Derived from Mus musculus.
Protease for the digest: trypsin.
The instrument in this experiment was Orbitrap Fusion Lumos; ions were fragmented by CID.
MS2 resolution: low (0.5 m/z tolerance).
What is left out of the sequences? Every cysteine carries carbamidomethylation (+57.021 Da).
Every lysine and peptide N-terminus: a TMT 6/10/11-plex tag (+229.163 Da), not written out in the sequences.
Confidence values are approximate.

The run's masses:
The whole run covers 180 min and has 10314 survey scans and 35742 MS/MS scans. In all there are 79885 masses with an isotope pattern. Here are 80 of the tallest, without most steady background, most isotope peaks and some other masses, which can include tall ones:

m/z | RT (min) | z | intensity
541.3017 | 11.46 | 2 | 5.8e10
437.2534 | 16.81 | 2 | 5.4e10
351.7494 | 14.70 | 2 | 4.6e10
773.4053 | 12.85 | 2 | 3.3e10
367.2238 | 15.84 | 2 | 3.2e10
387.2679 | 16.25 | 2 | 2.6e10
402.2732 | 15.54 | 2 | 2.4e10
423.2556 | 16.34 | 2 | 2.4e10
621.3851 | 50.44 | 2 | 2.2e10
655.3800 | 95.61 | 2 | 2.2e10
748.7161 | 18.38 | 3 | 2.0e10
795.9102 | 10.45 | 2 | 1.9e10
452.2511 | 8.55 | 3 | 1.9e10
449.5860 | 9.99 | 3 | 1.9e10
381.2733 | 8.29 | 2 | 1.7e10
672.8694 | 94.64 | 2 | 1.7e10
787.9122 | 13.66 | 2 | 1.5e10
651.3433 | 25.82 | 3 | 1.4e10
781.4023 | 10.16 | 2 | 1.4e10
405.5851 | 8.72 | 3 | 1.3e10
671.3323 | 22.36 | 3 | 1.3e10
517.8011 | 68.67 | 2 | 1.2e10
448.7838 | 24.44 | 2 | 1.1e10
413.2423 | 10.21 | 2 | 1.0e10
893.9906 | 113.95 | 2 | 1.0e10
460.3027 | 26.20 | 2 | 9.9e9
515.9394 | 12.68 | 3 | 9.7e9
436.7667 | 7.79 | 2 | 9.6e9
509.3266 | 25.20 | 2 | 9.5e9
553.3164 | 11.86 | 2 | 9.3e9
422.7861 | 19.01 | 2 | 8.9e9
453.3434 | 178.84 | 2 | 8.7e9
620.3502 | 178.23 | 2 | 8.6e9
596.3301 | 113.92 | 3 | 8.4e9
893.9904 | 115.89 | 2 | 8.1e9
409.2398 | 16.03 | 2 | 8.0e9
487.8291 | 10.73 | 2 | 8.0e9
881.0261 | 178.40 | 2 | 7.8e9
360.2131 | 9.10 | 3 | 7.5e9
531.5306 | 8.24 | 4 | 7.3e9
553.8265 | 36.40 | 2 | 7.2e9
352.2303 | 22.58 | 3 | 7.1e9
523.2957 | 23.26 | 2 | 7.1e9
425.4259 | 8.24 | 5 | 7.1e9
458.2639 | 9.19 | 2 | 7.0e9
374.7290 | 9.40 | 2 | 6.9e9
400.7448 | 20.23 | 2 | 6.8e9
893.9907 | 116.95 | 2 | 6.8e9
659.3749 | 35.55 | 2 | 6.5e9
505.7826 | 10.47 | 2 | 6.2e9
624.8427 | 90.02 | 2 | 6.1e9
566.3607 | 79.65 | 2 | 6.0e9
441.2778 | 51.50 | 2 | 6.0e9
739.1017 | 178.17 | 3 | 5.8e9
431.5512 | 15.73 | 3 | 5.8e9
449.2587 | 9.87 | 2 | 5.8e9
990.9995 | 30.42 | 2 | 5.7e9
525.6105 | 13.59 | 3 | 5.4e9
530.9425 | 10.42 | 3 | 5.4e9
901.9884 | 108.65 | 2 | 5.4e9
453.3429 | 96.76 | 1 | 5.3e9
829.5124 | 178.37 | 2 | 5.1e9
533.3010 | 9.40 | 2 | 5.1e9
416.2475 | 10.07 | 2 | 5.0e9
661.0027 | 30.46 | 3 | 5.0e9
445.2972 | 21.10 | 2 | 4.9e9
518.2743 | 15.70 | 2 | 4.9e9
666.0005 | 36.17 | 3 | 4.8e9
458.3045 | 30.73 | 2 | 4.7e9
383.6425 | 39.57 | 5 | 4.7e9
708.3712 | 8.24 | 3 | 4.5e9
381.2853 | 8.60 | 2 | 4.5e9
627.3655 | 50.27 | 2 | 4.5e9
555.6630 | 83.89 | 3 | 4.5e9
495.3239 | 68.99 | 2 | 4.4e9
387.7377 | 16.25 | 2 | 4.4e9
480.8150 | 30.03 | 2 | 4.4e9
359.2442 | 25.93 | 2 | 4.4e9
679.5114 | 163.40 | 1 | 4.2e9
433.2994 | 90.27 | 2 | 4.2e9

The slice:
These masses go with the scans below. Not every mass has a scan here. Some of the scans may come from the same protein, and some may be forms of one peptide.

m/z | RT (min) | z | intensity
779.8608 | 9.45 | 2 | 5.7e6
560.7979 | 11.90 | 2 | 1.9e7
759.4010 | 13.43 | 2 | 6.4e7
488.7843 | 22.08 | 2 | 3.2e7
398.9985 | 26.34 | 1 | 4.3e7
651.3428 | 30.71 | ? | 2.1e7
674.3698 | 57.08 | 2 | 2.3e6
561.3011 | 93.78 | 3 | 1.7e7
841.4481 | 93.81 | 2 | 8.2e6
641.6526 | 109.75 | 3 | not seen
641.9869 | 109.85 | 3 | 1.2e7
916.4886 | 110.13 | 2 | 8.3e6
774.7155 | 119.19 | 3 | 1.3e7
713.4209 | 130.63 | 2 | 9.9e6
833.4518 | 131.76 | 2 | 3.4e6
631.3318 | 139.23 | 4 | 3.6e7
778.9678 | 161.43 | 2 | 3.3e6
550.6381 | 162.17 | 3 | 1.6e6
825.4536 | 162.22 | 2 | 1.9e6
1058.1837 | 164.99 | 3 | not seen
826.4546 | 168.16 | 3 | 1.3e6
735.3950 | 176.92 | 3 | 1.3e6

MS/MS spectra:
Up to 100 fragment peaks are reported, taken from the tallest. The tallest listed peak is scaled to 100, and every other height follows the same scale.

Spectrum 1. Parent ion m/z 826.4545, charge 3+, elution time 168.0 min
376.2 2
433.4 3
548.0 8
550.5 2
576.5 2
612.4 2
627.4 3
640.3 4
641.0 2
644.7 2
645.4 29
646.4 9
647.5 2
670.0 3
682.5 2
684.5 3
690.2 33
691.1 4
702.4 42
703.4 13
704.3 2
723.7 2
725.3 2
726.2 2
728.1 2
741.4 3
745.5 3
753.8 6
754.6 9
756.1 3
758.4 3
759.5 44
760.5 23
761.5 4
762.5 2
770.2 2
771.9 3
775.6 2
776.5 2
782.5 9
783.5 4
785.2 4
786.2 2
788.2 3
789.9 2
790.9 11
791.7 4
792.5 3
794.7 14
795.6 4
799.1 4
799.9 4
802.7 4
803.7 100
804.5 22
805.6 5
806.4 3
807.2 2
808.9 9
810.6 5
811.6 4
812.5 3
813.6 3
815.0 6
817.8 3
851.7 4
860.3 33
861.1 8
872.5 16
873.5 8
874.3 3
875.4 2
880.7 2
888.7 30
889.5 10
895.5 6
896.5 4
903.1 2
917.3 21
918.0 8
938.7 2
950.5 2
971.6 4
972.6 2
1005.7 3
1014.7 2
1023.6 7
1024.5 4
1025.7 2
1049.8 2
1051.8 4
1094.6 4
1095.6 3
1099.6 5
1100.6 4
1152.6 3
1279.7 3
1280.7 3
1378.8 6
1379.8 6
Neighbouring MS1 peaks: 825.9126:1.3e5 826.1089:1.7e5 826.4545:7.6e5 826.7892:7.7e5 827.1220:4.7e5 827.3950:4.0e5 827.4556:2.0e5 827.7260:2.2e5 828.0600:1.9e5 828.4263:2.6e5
Ranking:
1. EM[+15.9949]YIIQAGQVQVLGGPDGK [confident, 99%]
From: Cyclic nucleotide-gated channel beta-1 (Cngb1, E1AZ71)
Annotated peaks: y1 376.2 | y2 433.4 | y4 645.4 | y5 702.4 | y6 759.5 | y7 872.5 | y8 971.6 | y9 1099.6 | b4 782.5 | b5 895.5 | b6 1023.6 | b7 1094.6 | b9 1279.7 | b10 1378.8 | b10^2+ 690.2 | b12^2+ 803.7 | b13^2+ 860.3 | b14^2+ 888.7 | b15^2+ 917.3 | y4-H2O 627.4 | y6-H2O 741.4 | b12-H2O^2+ 794.7 | y4 isotope 646.4 | y5 isotope 703.4 | y6 isotope 760.5 | b4 isotope 783.5 | y7 isotope 873.5 | b5 isotope 896.5 | y8 isotope 972.6 | b6 isotope 1024.5 | y9 isotope 1100.6 | b10 isotope 1379.8

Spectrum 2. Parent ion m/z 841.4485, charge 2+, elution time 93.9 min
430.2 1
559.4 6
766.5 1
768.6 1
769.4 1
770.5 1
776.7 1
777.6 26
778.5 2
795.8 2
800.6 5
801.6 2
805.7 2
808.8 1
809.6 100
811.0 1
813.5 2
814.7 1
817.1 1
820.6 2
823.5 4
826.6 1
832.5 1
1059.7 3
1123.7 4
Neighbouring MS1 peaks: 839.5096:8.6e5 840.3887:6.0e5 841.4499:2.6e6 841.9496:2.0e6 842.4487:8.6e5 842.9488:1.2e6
Ranking:
1. SLEPLM[+15.9949]EM[+15.9949]NK [fairly confident, 90%]
From: Disks large homolog 2 (Dlg2, Q91XM9)
Annotated peaks: y4 766.5 | y7 1123.7 | b3 559.4 | b5 769.4

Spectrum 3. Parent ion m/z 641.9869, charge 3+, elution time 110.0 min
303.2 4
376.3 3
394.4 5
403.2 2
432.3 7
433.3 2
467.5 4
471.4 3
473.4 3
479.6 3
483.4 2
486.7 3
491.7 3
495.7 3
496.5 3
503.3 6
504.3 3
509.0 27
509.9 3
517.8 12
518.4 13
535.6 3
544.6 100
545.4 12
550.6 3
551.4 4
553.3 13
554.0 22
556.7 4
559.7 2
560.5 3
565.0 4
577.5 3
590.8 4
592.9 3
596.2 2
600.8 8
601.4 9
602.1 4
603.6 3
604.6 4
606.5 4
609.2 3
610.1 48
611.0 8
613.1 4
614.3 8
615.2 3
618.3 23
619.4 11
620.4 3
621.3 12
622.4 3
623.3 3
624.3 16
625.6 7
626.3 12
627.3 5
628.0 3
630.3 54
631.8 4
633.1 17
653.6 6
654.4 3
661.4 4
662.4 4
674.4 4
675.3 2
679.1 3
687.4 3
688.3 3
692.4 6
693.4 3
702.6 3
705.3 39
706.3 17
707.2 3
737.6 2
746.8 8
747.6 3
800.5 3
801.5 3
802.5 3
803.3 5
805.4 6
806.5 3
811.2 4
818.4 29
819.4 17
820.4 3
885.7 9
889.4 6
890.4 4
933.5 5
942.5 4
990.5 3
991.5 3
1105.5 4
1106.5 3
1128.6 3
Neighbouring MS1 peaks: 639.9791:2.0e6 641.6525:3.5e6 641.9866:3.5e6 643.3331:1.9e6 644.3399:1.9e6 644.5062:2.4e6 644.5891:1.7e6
Ranking:
1. QCSSLQTAISDAEQR with an M+1 precursor [confident, 99%]
From: Keratin, type II cytoskeletal 75 (Krt75, Q8BGZ7) (or a close relative)
Annotated peaks: y2 303.2 | y3 432.3 | y4 503.3 | y5 618.3 | y6 705.3 | y7 818.4 | y8 889.4 | y9 990.5 | b4 692.4 | b5 805.4 | b6 933.5 | b7^2+ 517.8 | b8 1105.5 | b8^2+ 553.3 | b9^2+ 610.1 | b12^2+ 746.8 | y6-H2O 687.4 | b4-H2O 674.4 | b7-H2O^2+ 509.0 | b8-H2O^2+ 544.6 | b9-H2O^2+ 600.8 | y3 isotope 433.3 | y5 isotope 619.4 | b4 isotope 693.4 | y6 isotope 706.3 | b5 isotope 806.5 | y7 isotope 819.4 | y8 isotope 890.4

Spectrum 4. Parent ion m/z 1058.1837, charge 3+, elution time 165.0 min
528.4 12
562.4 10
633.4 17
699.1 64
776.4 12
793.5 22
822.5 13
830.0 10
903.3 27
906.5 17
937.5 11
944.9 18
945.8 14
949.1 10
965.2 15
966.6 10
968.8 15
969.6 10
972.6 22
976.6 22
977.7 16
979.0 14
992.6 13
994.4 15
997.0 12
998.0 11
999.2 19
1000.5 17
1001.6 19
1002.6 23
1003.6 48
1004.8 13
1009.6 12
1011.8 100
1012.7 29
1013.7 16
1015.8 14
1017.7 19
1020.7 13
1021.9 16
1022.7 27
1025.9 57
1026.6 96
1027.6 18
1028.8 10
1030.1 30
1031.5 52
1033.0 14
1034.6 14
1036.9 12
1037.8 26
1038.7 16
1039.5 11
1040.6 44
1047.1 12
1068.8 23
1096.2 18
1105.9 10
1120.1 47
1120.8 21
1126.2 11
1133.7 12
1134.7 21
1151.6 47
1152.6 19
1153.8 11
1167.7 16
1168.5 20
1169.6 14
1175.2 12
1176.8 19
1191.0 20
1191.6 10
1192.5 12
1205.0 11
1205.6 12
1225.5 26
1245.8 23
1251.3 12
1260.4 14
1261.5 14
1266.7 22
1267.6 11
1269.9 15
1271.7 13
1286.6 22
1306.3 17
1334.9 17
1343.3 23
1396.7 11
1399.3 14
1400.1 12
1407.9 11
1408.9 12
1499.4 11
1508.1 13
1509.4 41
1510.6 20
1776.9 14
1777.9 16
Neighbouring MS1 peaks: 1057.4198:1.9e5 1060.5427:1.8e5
Ranking:
1. EENPTVRPEDYVFTDNMICAGEK [confident, 99%]
From: Complement C1s-1 subcomponent (C1s1, Q8CG14)
Annotated peaks: y3 562.4 | y4 633.4 | y5 793.5 | y6 906.5 | y8 1151.6 | y9 1266.7 | y13 1776.9 | y21^2+ 1343.3 | y22^2+ 1407.9 | b7^2+ 528.4 | b10 1396.7 | b10^2+ 699.1 | b12^2+ 830.0 | b15^2+ 1011.8 | b16^2+ 1068.8 | b20^2+ 1306.3 | b21^2+ 1334.9 | y8 isotope 1152.6 | y9 isotope 1267.6 | y13 isotope 1777.9

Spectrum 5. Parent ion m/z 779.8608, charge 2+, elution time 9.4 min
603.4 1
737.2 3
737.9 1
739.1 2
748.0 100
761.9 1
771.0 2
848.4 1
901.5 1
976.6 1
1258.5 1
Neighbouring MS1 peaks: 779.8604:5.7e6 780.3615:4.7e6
Ranking:
1. ASSQSSAGAM[+15.9949]TCR [fairly confident, 90%]
From: Myomesin 2 (Myom2, Q14BI5)
Annotated peaks: b4 603.4 | b7 848.4 | b9 976.6 | precursor-H2O^2+ 771.0

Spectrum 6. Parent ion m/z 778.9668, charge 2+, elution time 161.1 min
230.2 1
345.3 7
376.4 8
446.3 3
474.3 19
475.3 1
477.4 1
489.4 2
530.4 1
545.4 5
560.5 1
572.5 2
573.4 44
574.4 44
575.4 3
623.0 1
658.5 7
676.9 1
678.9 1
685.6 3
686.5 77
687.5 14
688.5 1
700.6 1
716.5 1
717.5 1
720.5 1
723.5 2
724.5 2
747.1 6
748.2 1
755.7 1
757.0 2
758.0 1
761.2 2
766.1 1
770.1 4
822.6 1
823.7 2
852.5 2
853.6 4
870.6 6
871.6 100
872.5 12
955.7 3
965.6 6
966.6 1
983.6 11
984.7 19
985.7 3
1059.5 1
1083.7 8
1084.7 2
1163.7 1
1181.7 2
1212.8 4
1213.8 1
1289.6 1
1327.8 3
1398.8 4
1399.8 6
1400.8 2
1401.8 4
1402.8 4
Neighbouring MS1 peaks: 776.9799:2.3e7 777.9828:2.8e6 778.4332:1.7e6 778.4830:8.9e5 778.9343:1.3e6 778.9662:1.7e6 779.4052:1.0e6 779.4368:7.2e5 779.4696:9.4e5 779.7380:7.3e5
Ranking:
1. DEVIPSLPTK [confident, 99%]
From: Mimecan (Ogn, Q62000)
Annotated peaks: y1 376.4 | y2 477.4 | y3 574.4 | y6 871.6 | y7 984.7 | y8 1083.7 | y9 1212.8 | b1 345.3 | b2 474.3 | b3 573.4 | b4 686.5 | b6 870.6 | b7 983.6 | b9 1181.7 | y6-H2O 853.6 | b7-H2O 965.6 | a2 446.3 | a3 545.4 | a4 658.5 | a7 955.7 | precursor-H2O^2+ 770.1 | b2 isotope 475.3 | y3 isotope 575.4 | y6 isotope 872.5 | y7 isotope 985.7 | y8 isotope 1084.7 | y9 isotope 1213.8

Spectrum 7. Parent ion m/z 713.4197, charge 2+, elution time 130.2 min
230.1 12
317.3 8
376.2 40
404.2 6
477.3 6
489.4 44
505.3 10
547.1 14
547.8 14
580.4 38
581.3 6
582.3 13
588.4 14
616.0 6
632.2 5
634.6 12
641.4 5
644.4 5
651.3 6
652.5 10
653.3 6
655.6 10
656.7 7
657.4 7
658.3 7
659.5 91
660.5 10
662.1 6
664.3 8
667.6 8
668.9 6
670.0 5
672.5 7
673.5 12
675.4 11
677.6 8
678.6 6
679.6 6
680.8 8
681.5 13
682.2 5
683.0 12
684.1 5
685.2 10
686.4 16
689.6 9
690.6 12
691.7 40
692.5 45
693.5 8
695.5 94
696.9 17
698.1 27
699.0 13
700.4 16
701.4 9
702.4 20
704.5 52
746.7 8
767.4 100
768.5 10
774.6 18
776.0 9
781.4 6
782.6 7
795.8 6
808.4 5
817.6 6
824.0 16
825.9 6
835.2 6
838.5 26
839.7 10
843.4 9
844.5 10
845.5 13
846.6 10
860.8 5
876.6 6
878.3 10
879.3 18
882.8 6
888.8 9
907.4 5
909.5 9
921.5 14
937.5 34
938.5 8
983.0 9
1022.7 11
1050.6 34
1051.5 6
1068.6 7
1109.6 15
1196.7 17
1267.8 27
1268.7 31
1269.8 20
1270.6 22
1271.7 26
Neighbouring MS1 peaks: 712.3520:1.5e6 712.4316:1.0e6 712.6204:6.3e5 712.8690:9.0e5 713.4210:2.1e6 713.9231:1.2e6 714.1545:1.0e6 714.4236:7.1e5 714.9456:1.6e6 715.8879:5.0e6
Ranking:
1. SSTFDAVLK [confident, 99%]
From: Ras-related protein Rab-32 (Rab32, Q9CZE3)
Annotated peaks: y2 489.4 | y3 588.4 | y4 659.5 | y5 774.6 | y6 921.5 | y7 1022.7 | y8 1109.6 | b1 317.3 | b2 404.2 | b3 505.3 | b4 652.5 | b5 767.4 | b6 838.5 | b7 937.5 | b8 1050.6 | a3 477.3 | a7 909.5 | a2 or y1 376.2 | precursor-H2O^2+ 704.5 | y4 isotope 660.5 | b5 isotope 768.5 | b7 isotope 938.5 | b8 isotope 1051.5

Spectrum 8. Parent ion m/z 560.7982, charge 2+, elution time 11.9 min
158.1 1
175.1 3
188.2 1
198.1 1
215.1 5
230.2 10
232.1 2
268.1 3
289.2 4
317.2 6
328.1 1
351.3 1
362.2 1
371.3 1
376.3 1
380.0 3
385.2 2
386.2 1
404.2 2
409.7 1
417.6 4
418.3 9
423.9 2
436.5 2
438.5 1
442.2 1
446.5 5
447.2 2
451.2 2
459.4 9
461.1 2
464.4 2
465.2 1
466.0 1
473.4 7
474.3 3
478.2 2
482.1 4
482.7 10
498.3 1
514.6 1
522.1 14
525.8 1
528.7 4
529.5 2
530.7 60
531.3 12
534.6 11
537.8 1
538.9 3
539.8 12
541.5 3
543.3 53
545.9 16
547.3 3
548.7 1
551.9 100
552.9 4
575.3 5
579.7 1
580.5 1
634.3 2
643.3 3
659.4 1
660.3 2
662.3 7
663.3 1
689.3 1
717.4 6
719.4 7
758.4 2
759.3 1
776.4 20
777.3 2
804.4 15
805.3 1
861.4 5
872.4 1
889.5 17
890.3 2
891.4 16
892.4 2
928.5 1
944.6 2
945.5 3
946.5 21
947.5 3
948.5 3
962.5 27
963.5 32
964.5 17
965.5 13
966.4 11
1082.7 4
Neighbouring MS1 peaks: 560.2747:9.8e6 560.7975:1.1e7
Ranking:
1. SSGNSGGLGR [confident, 99%]
From: Keratin, type II cytoskeletal 75 (Krt75, Q8BGZ7) (or a close relative)
Annotated peaks: y1 175.1 | y5 459.4 | y5^2+ 230.2 | y7 660.3 | y8 717.4 | y9 804.4 | b1 317.2 | b2 404.2 | b3 461.1 | b4 575.3 | b5 662.3 | b6 719.4 | b7 776.4 | b8 889.5 | b9 946.5 | y2-NH3 215.1 | y4-NH3 385.2 | y7-NH3 643.3 | a1 289.2 | a4 547.3 | precursor-H2O^2+ 551.9 | b5 isotope 663.3 | b7 isotope 777.3 | y9 isotope 805.3 | b8 isotope 890.3 | b9 isotope 947.5

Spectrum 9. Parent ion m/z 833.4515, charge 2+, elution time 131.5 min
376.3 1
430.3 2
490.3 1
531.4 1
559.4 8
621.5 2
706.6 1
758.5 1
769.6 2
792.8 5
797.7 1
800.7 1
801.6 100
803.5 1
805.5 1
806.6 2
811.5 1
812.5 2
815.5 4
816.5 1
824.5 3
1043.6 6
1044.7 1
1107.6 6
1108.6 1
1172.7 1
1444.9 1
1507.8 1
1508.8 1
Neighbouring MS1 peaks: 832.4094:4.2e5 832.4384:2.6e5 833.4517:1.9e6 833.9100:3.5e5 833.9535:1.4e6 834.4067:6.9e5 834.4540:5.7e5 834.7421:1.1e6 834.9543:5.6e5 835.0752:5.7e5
Ranking:
1. SLEPLM[+15.9949]EMNK [fairly confident, 85%]
2. SLEPLMEM[+15.9949]NK [doubtful, 5%]
Localization is not certain.
From: Disks large homolog 2 (Dlg2, Q91XM9)
Annotated peaks, taking the likeliest candidate: y1 376.3 | y7 1107.6 | b2 430.3 | b3 559.4 | a3 531.4 | precursor-H2O^2+ 824.5 | y7 isotope 1108.6

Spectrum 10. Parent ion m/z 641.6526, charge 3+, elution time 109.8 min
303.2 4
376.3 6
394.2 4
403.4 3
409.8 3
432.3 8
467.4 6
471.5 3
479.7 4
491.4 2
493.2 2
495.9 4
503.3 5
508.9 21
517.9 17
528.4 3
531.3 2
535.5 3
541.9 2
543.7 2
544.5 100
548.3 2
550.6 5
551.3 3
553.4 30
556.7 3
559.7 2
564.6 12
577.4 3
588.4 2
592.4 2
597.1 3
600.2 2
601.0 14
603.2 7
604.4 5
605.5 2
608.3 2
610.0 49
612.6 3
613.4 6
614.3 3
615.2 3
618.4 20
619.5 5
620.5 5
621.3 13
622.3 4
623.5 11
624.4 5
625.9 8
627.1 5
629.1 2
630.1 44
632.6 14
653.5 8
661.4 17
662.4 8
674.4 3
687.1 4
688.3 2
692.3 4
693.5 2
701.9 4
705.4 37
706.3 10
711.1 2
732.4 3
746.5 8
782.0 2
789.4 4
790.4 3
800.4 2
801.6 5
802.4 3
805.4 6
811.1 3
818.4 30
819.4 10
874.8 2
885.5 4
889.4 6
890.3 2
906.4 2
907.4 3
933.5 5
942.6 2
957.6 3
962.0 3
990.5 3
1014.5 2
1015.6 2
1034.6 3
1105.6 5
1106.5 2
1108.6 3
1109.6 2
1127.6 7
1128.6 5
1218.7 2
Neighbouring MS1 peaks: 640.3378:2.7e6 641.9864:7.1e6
Ranking:
1. QCSSLQTAISDAEQR [confident, 99%]
From: Keratin, type II cytoskeletal 75 (Krt75, Q8BGZ7) (or a close relative)
Annotated peaks: y2 303.2 | y3 432.3 | y4 503.3 | y5 618.4 | y6 705.4 | y7 818.4 | y8 889.4 | y9 990.5 | b4 692.3 | b5 805.4 | b6 933.5 | b7 1034.6 | b7^2+ 517.9 | b8 1105.6 | b8^2+ 553.4 | b9 1218.7 | b9^2+ 610.0 | b10^2+ 653.5 | b12^2+ 746.5 | b4-H2O 674.4 | b7-H2O^2+ 508.9 | b8-H2O^2+ 544.5 | b9-H2O^2+ 601.0 | y5 isotope 619.5 | b4 isotope 693.5 | y6 isotope 706.3 | y7 isotope 819.4 | y8 isotope 890.3 | b8 isotope 1106.5

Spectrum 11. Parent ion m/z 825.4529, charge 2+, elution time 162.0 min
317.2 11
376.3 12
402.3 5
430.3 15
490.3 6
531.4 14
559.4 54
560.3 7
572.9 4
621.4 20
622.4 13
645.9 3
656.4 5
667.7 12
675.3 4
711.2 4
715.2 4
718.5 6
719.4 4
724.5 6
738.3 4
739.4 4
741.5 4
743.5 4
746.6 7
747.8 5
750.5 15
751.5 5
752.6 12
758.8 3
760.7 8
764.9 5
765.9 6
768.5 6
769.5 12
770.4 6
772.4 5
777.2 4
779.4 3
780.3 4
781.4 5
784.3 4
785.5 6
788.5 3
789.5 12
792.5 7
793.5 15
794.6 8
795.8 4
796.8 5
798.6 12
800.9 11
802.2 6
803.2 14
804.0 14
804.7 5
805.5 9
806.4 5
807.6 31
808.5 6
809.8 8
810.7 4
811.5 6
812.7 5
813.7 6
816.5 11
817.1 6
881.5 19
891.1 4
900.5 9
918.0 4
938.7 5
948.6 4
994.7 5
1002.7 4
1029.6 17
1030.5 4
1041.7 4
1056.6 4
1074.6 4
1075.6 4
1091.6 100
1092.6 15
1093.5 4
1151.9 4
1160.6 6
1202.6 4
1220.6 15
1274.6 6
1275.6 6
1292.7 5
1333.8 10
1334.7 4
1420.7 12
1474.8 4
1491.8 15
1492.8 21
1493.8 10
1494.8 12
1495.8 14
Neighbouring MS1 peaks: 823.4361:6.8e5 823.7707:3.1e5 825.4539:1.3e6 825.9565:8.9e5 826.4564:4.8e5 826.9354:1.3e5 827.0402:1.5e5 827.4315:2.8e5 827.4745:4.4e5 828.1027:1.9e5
Relative to scan 9, the neutral mass is about 16.00 Da lighter. Recurring here: scan 9's b2, b3 and y1. Moved by the same mass: that scan's y7 to 1091.6.
Ranking:
1. SLEPLMEMNK [confident, 99%]
From: Disks large homolog 2 (Dlg2, Q91XM9)
Annotated peaks: y1 376.3 | y2 490.3 | y3 621.4 | y4 750.5 | y5 881.5 | y7 1091.6 | y8 1220.6 | y9 1333.8 | y9^2+ 667.7 | b1 317.2 | b2 430.3 | b3 559.4 | b4 656.4 | b5 769.5 | b6 900.5 | b7 1029.6 | b8 1160.6 | b9 1274.6 | y7-NH3 1074.6 | y8-H2O 1202.6 | a2 402.3 | a3 531.4 | a5 741.5 | precursor-H2O^2+ 816.5 | b3 isotope 560.3 | b5 isotope 770.4 | b7 isotope 1030.5 | y7 isotope 1092.6 | y9 isotope 1334.7

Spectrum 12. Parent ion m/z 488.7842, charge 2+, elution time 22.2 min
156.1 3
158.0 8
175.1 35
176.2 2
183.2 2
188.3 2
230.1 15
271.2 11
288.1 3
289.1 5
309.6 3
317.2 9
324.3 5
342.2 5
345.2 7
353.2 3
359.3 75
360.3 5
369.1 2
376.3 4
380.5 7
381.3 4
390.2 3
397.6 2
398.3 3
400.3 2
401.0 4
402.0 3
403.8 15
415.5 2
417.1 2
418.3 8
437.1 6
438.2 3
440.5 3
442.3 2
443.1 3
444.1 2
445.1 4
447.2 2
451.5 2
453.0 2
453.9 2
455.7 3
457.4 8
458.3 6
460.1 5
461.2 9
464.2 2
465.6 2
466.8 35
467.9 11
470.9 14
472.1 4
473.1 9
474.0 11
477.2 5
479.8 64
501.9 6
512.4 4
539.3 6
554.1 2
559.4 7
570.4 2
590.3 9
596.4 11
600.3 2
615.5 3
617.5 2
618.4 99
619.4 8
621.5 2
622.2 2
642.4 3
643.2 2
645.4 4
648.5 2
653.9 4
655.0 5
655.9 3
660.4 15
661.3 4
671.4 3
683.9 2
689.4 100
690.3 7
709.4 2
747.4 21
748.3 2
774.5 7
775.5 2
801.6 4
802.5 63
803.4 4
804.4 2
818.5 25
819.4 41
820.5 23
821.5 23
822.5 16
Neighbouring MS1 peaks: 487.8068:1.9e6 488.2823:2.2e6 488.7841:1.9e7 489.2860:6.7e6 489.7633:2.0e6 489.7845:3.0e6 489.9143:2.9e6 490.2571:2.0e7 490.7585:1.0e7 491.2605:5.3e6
Ranking:
1. STAEALR [fairly confident, 90%]
From: Protein mono-ADP-ribosyltransferase PARP3 (Parp3, Q3ULW8)
Annotated peaks: y1 175.1 | y3 359.3 | y5 559.4 | y6 660.4 | b1 317.2 | b2 418.3 | b4 618.4 | b5 689.4 | b6 802.5 | y3-NH3 342.2 | y6-H2O 642.4 | b2-H2O 400.3 | b4-H2O 600.3 | b5-H2O 671.4 | a1 289.1 | a2 390.2 | a3 461.2 | a4 590.3 | y2-NH3 or y5-H2O^2+ 271.2 | precursor-H2O^2+ 479.8 | y3 isotope 360.3 | b4 isotope 619.4 | b5 isotope 690.3 | b6 isotope 803.4

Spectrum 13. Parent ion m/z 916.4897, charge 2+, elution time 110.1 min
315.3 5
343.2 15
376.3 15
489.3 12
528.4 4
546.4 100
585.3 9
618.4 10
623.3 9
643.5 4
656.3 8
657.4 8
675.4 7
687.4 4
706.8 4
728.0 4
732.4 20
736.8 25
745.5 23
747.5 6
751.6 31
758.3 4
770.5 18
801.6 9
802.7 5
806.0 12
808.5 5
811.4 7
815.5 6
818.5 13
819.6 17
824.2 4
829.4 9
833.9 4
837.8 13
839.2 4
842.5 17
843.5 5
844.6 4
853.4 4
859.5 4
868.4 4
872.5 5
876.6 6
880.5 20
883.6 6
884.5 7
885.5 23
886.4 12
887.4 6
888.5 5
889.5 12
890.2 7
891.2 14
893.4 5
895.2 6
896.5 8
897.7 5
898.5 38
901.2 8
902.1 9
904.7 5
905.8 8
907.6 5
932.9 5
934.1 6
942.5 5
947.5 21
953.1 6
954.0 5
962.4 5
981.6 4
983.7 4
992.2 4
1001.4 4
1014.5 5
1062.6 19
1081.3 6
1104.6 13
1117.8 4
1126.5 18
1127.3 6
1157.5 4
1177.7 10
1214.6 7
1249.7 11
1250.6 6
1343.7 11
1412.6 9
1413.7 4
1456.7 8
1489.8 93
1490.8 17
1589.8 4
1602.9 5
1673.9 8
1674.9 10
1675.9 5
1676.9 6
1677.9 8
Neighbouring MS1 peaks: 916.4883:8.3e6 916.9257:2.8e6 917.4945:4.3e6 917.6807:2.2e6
Ranking:
1. LPSQDDEAEELK [confident, 99%]
From: Cyclic nucleotide-gated channel beta-1 (Cngb1, E1AZ71)
Annotated peaks: y1 376.3 | y2 489.3 | y3 618.4 | y4 747.5 | y5 818.5 | y6 947.5 | y7 1062.6 | y8 1177.7 | y11 1489.8 | y11^2+ 745.5 | b1 343.2 | b5 770.5 | b6 885.5 | b7 1014.5 | b9 1214.6 | b10 1343.7 | b11 1456.7 | b6-NH3 868.4 | a1 315.3 | precursor-H2O^2+ 907.6 | b6 isotope 886.4 | y11 isotope 1490.8

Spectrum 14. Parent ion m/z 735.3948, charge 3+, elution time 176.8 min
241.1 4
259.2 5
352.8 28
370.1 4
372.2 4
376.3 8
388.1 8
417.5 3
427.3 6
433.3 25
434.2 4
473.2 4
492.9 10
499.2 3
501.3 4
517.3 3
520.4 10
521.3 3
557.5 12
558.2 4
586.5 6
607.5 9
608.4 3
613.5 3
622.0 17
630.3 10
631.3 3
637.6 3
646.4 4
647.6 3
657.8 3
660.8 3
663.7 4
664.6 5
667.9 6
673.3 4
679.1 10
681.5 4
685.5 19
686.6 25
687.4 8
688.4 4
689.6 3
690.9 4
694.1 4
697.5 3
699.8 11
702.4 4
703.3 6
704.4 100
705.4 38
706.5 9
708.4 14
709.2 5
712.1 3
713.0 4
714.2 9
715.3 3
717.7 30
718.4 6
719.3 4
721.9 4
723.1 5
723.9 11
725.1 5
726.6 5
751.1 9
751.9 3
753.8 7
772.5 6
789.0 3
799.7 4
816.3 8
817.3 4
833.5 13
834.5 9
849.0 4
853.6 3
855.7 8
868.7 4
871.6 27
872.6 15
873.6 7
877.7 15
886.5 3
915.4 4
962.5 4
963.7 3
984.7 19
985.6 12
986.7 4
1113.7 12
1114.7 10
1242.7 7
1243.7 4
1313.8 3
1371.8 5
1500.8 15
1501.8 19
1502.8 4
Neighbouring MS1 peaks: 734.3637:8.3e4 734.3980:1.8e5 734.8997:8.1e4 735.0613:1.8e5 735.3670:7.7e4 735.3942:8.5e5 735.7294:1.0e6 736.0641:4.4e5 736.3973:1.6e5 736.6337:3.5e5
Ranking:
1. QDIVSVLEEEEPSSGK [confident, 99%]
From: Zinc finger protein 37 (Zfp37, P17141)
Annotated peaks: y1 376.3 | y2 433.3 | y3 520.4 | y4 607.5 | y5 704.4 | y5^2+ 352.8 | y6 833.5 | y7 962.5 | b3 586.5 | b4 685.5 | b5 772.5 | b6 871.6 | b7 984.7 | b7^2+ 492.9 | b8 1113.7 | b8^2+ 557.5 | b9 1242.7 | b9^2+ 622.0 | b10 1371.8 | b10^2+ 686.6 | b11 1500.8 | b11^2+ 751.1 | b14^2+ 886.5 | y12-H2O 1501.8 | b6-H2O 853.6 | b14-H2O^2+ 877.7 | y2 isotope 434.2 | y3 isotope 521.3 | y4 isotope 608.4 | y5 isotope 705.4 | b6 isotope 872.6 | b7 isotope 985.6 | b9 isotope 1243.7

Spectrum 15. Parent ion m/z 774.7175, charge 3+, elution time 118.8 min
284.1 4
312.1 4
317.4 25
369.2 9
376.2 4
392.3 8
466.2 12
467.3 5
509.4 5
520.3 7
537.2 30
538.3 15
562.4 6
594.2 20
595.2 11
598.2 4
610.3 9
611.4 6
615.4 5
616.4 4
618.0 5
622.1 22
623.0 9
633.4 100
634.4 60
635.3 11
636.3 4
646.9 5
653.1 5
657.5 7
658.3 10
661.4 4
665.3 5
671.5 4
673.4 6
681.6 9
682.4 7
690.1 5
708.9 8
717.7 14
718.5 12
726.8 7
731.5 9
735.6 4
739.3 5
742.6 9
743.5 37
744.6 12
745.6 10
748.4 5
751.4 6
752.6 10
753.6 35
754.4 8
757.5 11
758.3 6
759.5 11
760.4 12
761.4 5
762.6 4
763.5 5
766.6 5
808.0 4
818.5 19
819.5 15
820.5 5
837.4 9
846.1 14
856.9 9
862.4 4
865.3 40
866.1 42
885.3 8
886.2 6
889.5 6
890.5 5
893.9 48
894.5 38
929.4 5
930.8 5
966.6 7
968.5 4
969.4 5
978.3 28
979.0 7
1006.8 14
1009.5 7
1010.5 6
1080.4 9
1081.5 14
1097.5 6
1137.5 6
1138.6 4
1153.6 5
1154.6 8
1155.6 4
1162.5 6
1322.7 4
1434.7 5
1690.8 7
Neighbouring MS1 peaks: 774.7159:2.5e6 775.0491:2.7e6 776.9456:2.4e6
Ranking: no confident match

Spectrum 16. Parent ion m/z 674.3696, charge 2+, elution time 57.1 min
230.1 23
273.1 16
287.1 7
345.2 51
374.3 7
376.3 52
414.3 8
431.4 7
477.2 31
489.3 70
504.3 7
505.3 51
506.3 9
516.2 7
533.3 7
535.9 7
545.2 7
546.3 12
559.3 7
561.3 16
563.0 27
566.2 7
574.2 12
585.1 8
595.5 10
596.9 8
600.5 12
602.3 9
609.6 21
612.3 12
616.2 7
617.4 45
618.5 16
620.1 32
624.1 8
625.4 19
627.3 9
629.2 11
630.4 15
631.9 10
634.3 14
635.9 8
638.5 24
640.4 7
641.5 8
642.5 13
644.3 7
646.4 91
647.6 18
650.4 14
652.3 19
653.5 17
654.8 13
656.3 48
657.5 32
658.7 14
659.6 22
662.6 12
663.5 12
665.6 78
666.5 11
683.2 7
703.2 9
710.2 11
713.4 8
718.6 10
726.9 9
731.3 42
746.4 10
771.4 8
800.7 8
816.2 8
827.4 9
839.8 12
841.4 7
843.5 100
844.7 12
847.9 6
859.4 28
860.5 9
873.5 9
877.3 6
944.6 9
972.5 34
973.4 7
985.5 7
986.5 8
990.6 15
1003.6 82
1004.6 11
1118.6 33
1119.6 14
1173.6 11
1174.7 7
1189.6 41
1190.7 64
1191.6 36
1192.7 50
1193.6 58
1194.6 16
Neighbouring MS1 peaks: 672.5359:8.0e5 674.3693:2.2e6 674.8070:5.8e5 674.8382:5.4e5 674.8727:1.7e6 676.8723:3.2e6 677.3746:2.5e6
Ranking:
1. DCPEQLK [confident, 99%]
From: Hereditary hemochromatosis protein homolog (Hfe, P70387)
Annotated peaks: y1 376.3 | y2 489.3 | y3 617.4 | y4 746.4 | y5 843.5 | y6 1003.6 | b1 345.2 | b2 505.3 | b3 602.3 | b4 731.3 | b5 859.4 | b6 972.5 | y6-H2O 985.5 | y6-NH3 986.5 | b4-H2O 713.4 | b5-H2O 841.4 | a2 477.2 | precursor-H2O^2+ 665.6 | b2 isotope 506.3 | y3 isotope 618.5 | y5 isotope 844.7 | b5 isotope 860.5 | b6 isotope 973.4 | y6 isotope 1004.6

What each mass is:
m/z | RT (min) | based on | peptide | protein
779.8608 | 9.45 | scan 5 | ASSQSSAGAM[+15.9949]TCR | Myom2
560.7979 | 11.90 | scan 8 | SSGNSGGLGR | Krt75 (or a close relative)
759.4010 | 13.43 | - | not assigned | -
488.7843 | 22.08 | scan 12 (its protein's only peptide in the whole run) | STAEALR | Parp3 (rests on one peptide)
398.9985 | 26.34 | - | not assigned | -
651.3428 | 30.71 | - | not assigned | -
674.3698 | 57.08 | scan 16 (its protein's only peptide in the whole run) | DCPEQLK | Hfe (rests on one peptide)
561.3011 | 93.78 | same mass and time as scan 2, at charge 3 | SLEPLM[+15.9949]EM[+15.9949]NK | Dlg2
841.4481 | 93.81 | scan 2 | SLEPLM[+15.9949]EM[+15.9949]NK | Dlg2
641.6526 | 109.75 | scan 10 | QCSSLQTAISDAEQR | Krt75 (or a close relative)
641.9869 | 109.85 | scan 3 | QCSSLQTAISDAEQR with an M+1 precursor | Krt75 (or a close relative)
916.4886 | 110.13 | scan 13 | LPSQDDEAEELK | Cngb1
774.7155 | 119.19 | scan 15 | not assigned | -
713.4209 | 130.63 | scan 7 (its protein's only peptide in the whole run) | SSTFDAVLK | Rab32 (rests on one peptide)
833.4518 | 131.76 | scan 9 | SLEPLM[+15.9949]EMNK (site uncertain) | Dlg2
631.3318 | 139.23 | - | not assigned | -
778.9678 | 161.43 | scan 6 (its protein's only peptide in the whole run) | DEVIPSLPTK | Ogn (rests on one peptide)
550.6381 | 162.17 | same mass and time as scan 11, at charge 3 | SLEPLMEMNK | Dlg2
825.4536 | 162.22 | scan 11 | SLEPLMEMNK | Dlg2
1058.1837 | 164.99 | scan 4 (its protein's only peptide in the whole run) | EENPTVRPEDYVFTDNMICAGEK | C1s1 (rests on one peptide)
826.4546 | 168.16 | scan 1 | EM[+15.9949]YIIQAGQVQVLGGPDGK | Cngb1
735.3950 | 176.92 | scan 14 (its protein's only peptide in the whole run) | QDIVSVLEEEEPSSGK | Zfp37 (rests on one peptide)

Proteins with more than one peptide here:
- Scans 1 and 13: 2 peptides of Cyclic nucleotide-gated channel beta-1 (Cngb1, E1AZ71). These scans cover residues 591-602 and 1074-1092 of its 1325 residues.
- Scans 3, 8 and 10: 2 peptides of Keratin, type II cytoskeletal 75 (Krt75, Q8BGZ7). These scans cover residues 40-49 and 388-402 of its 551 residues.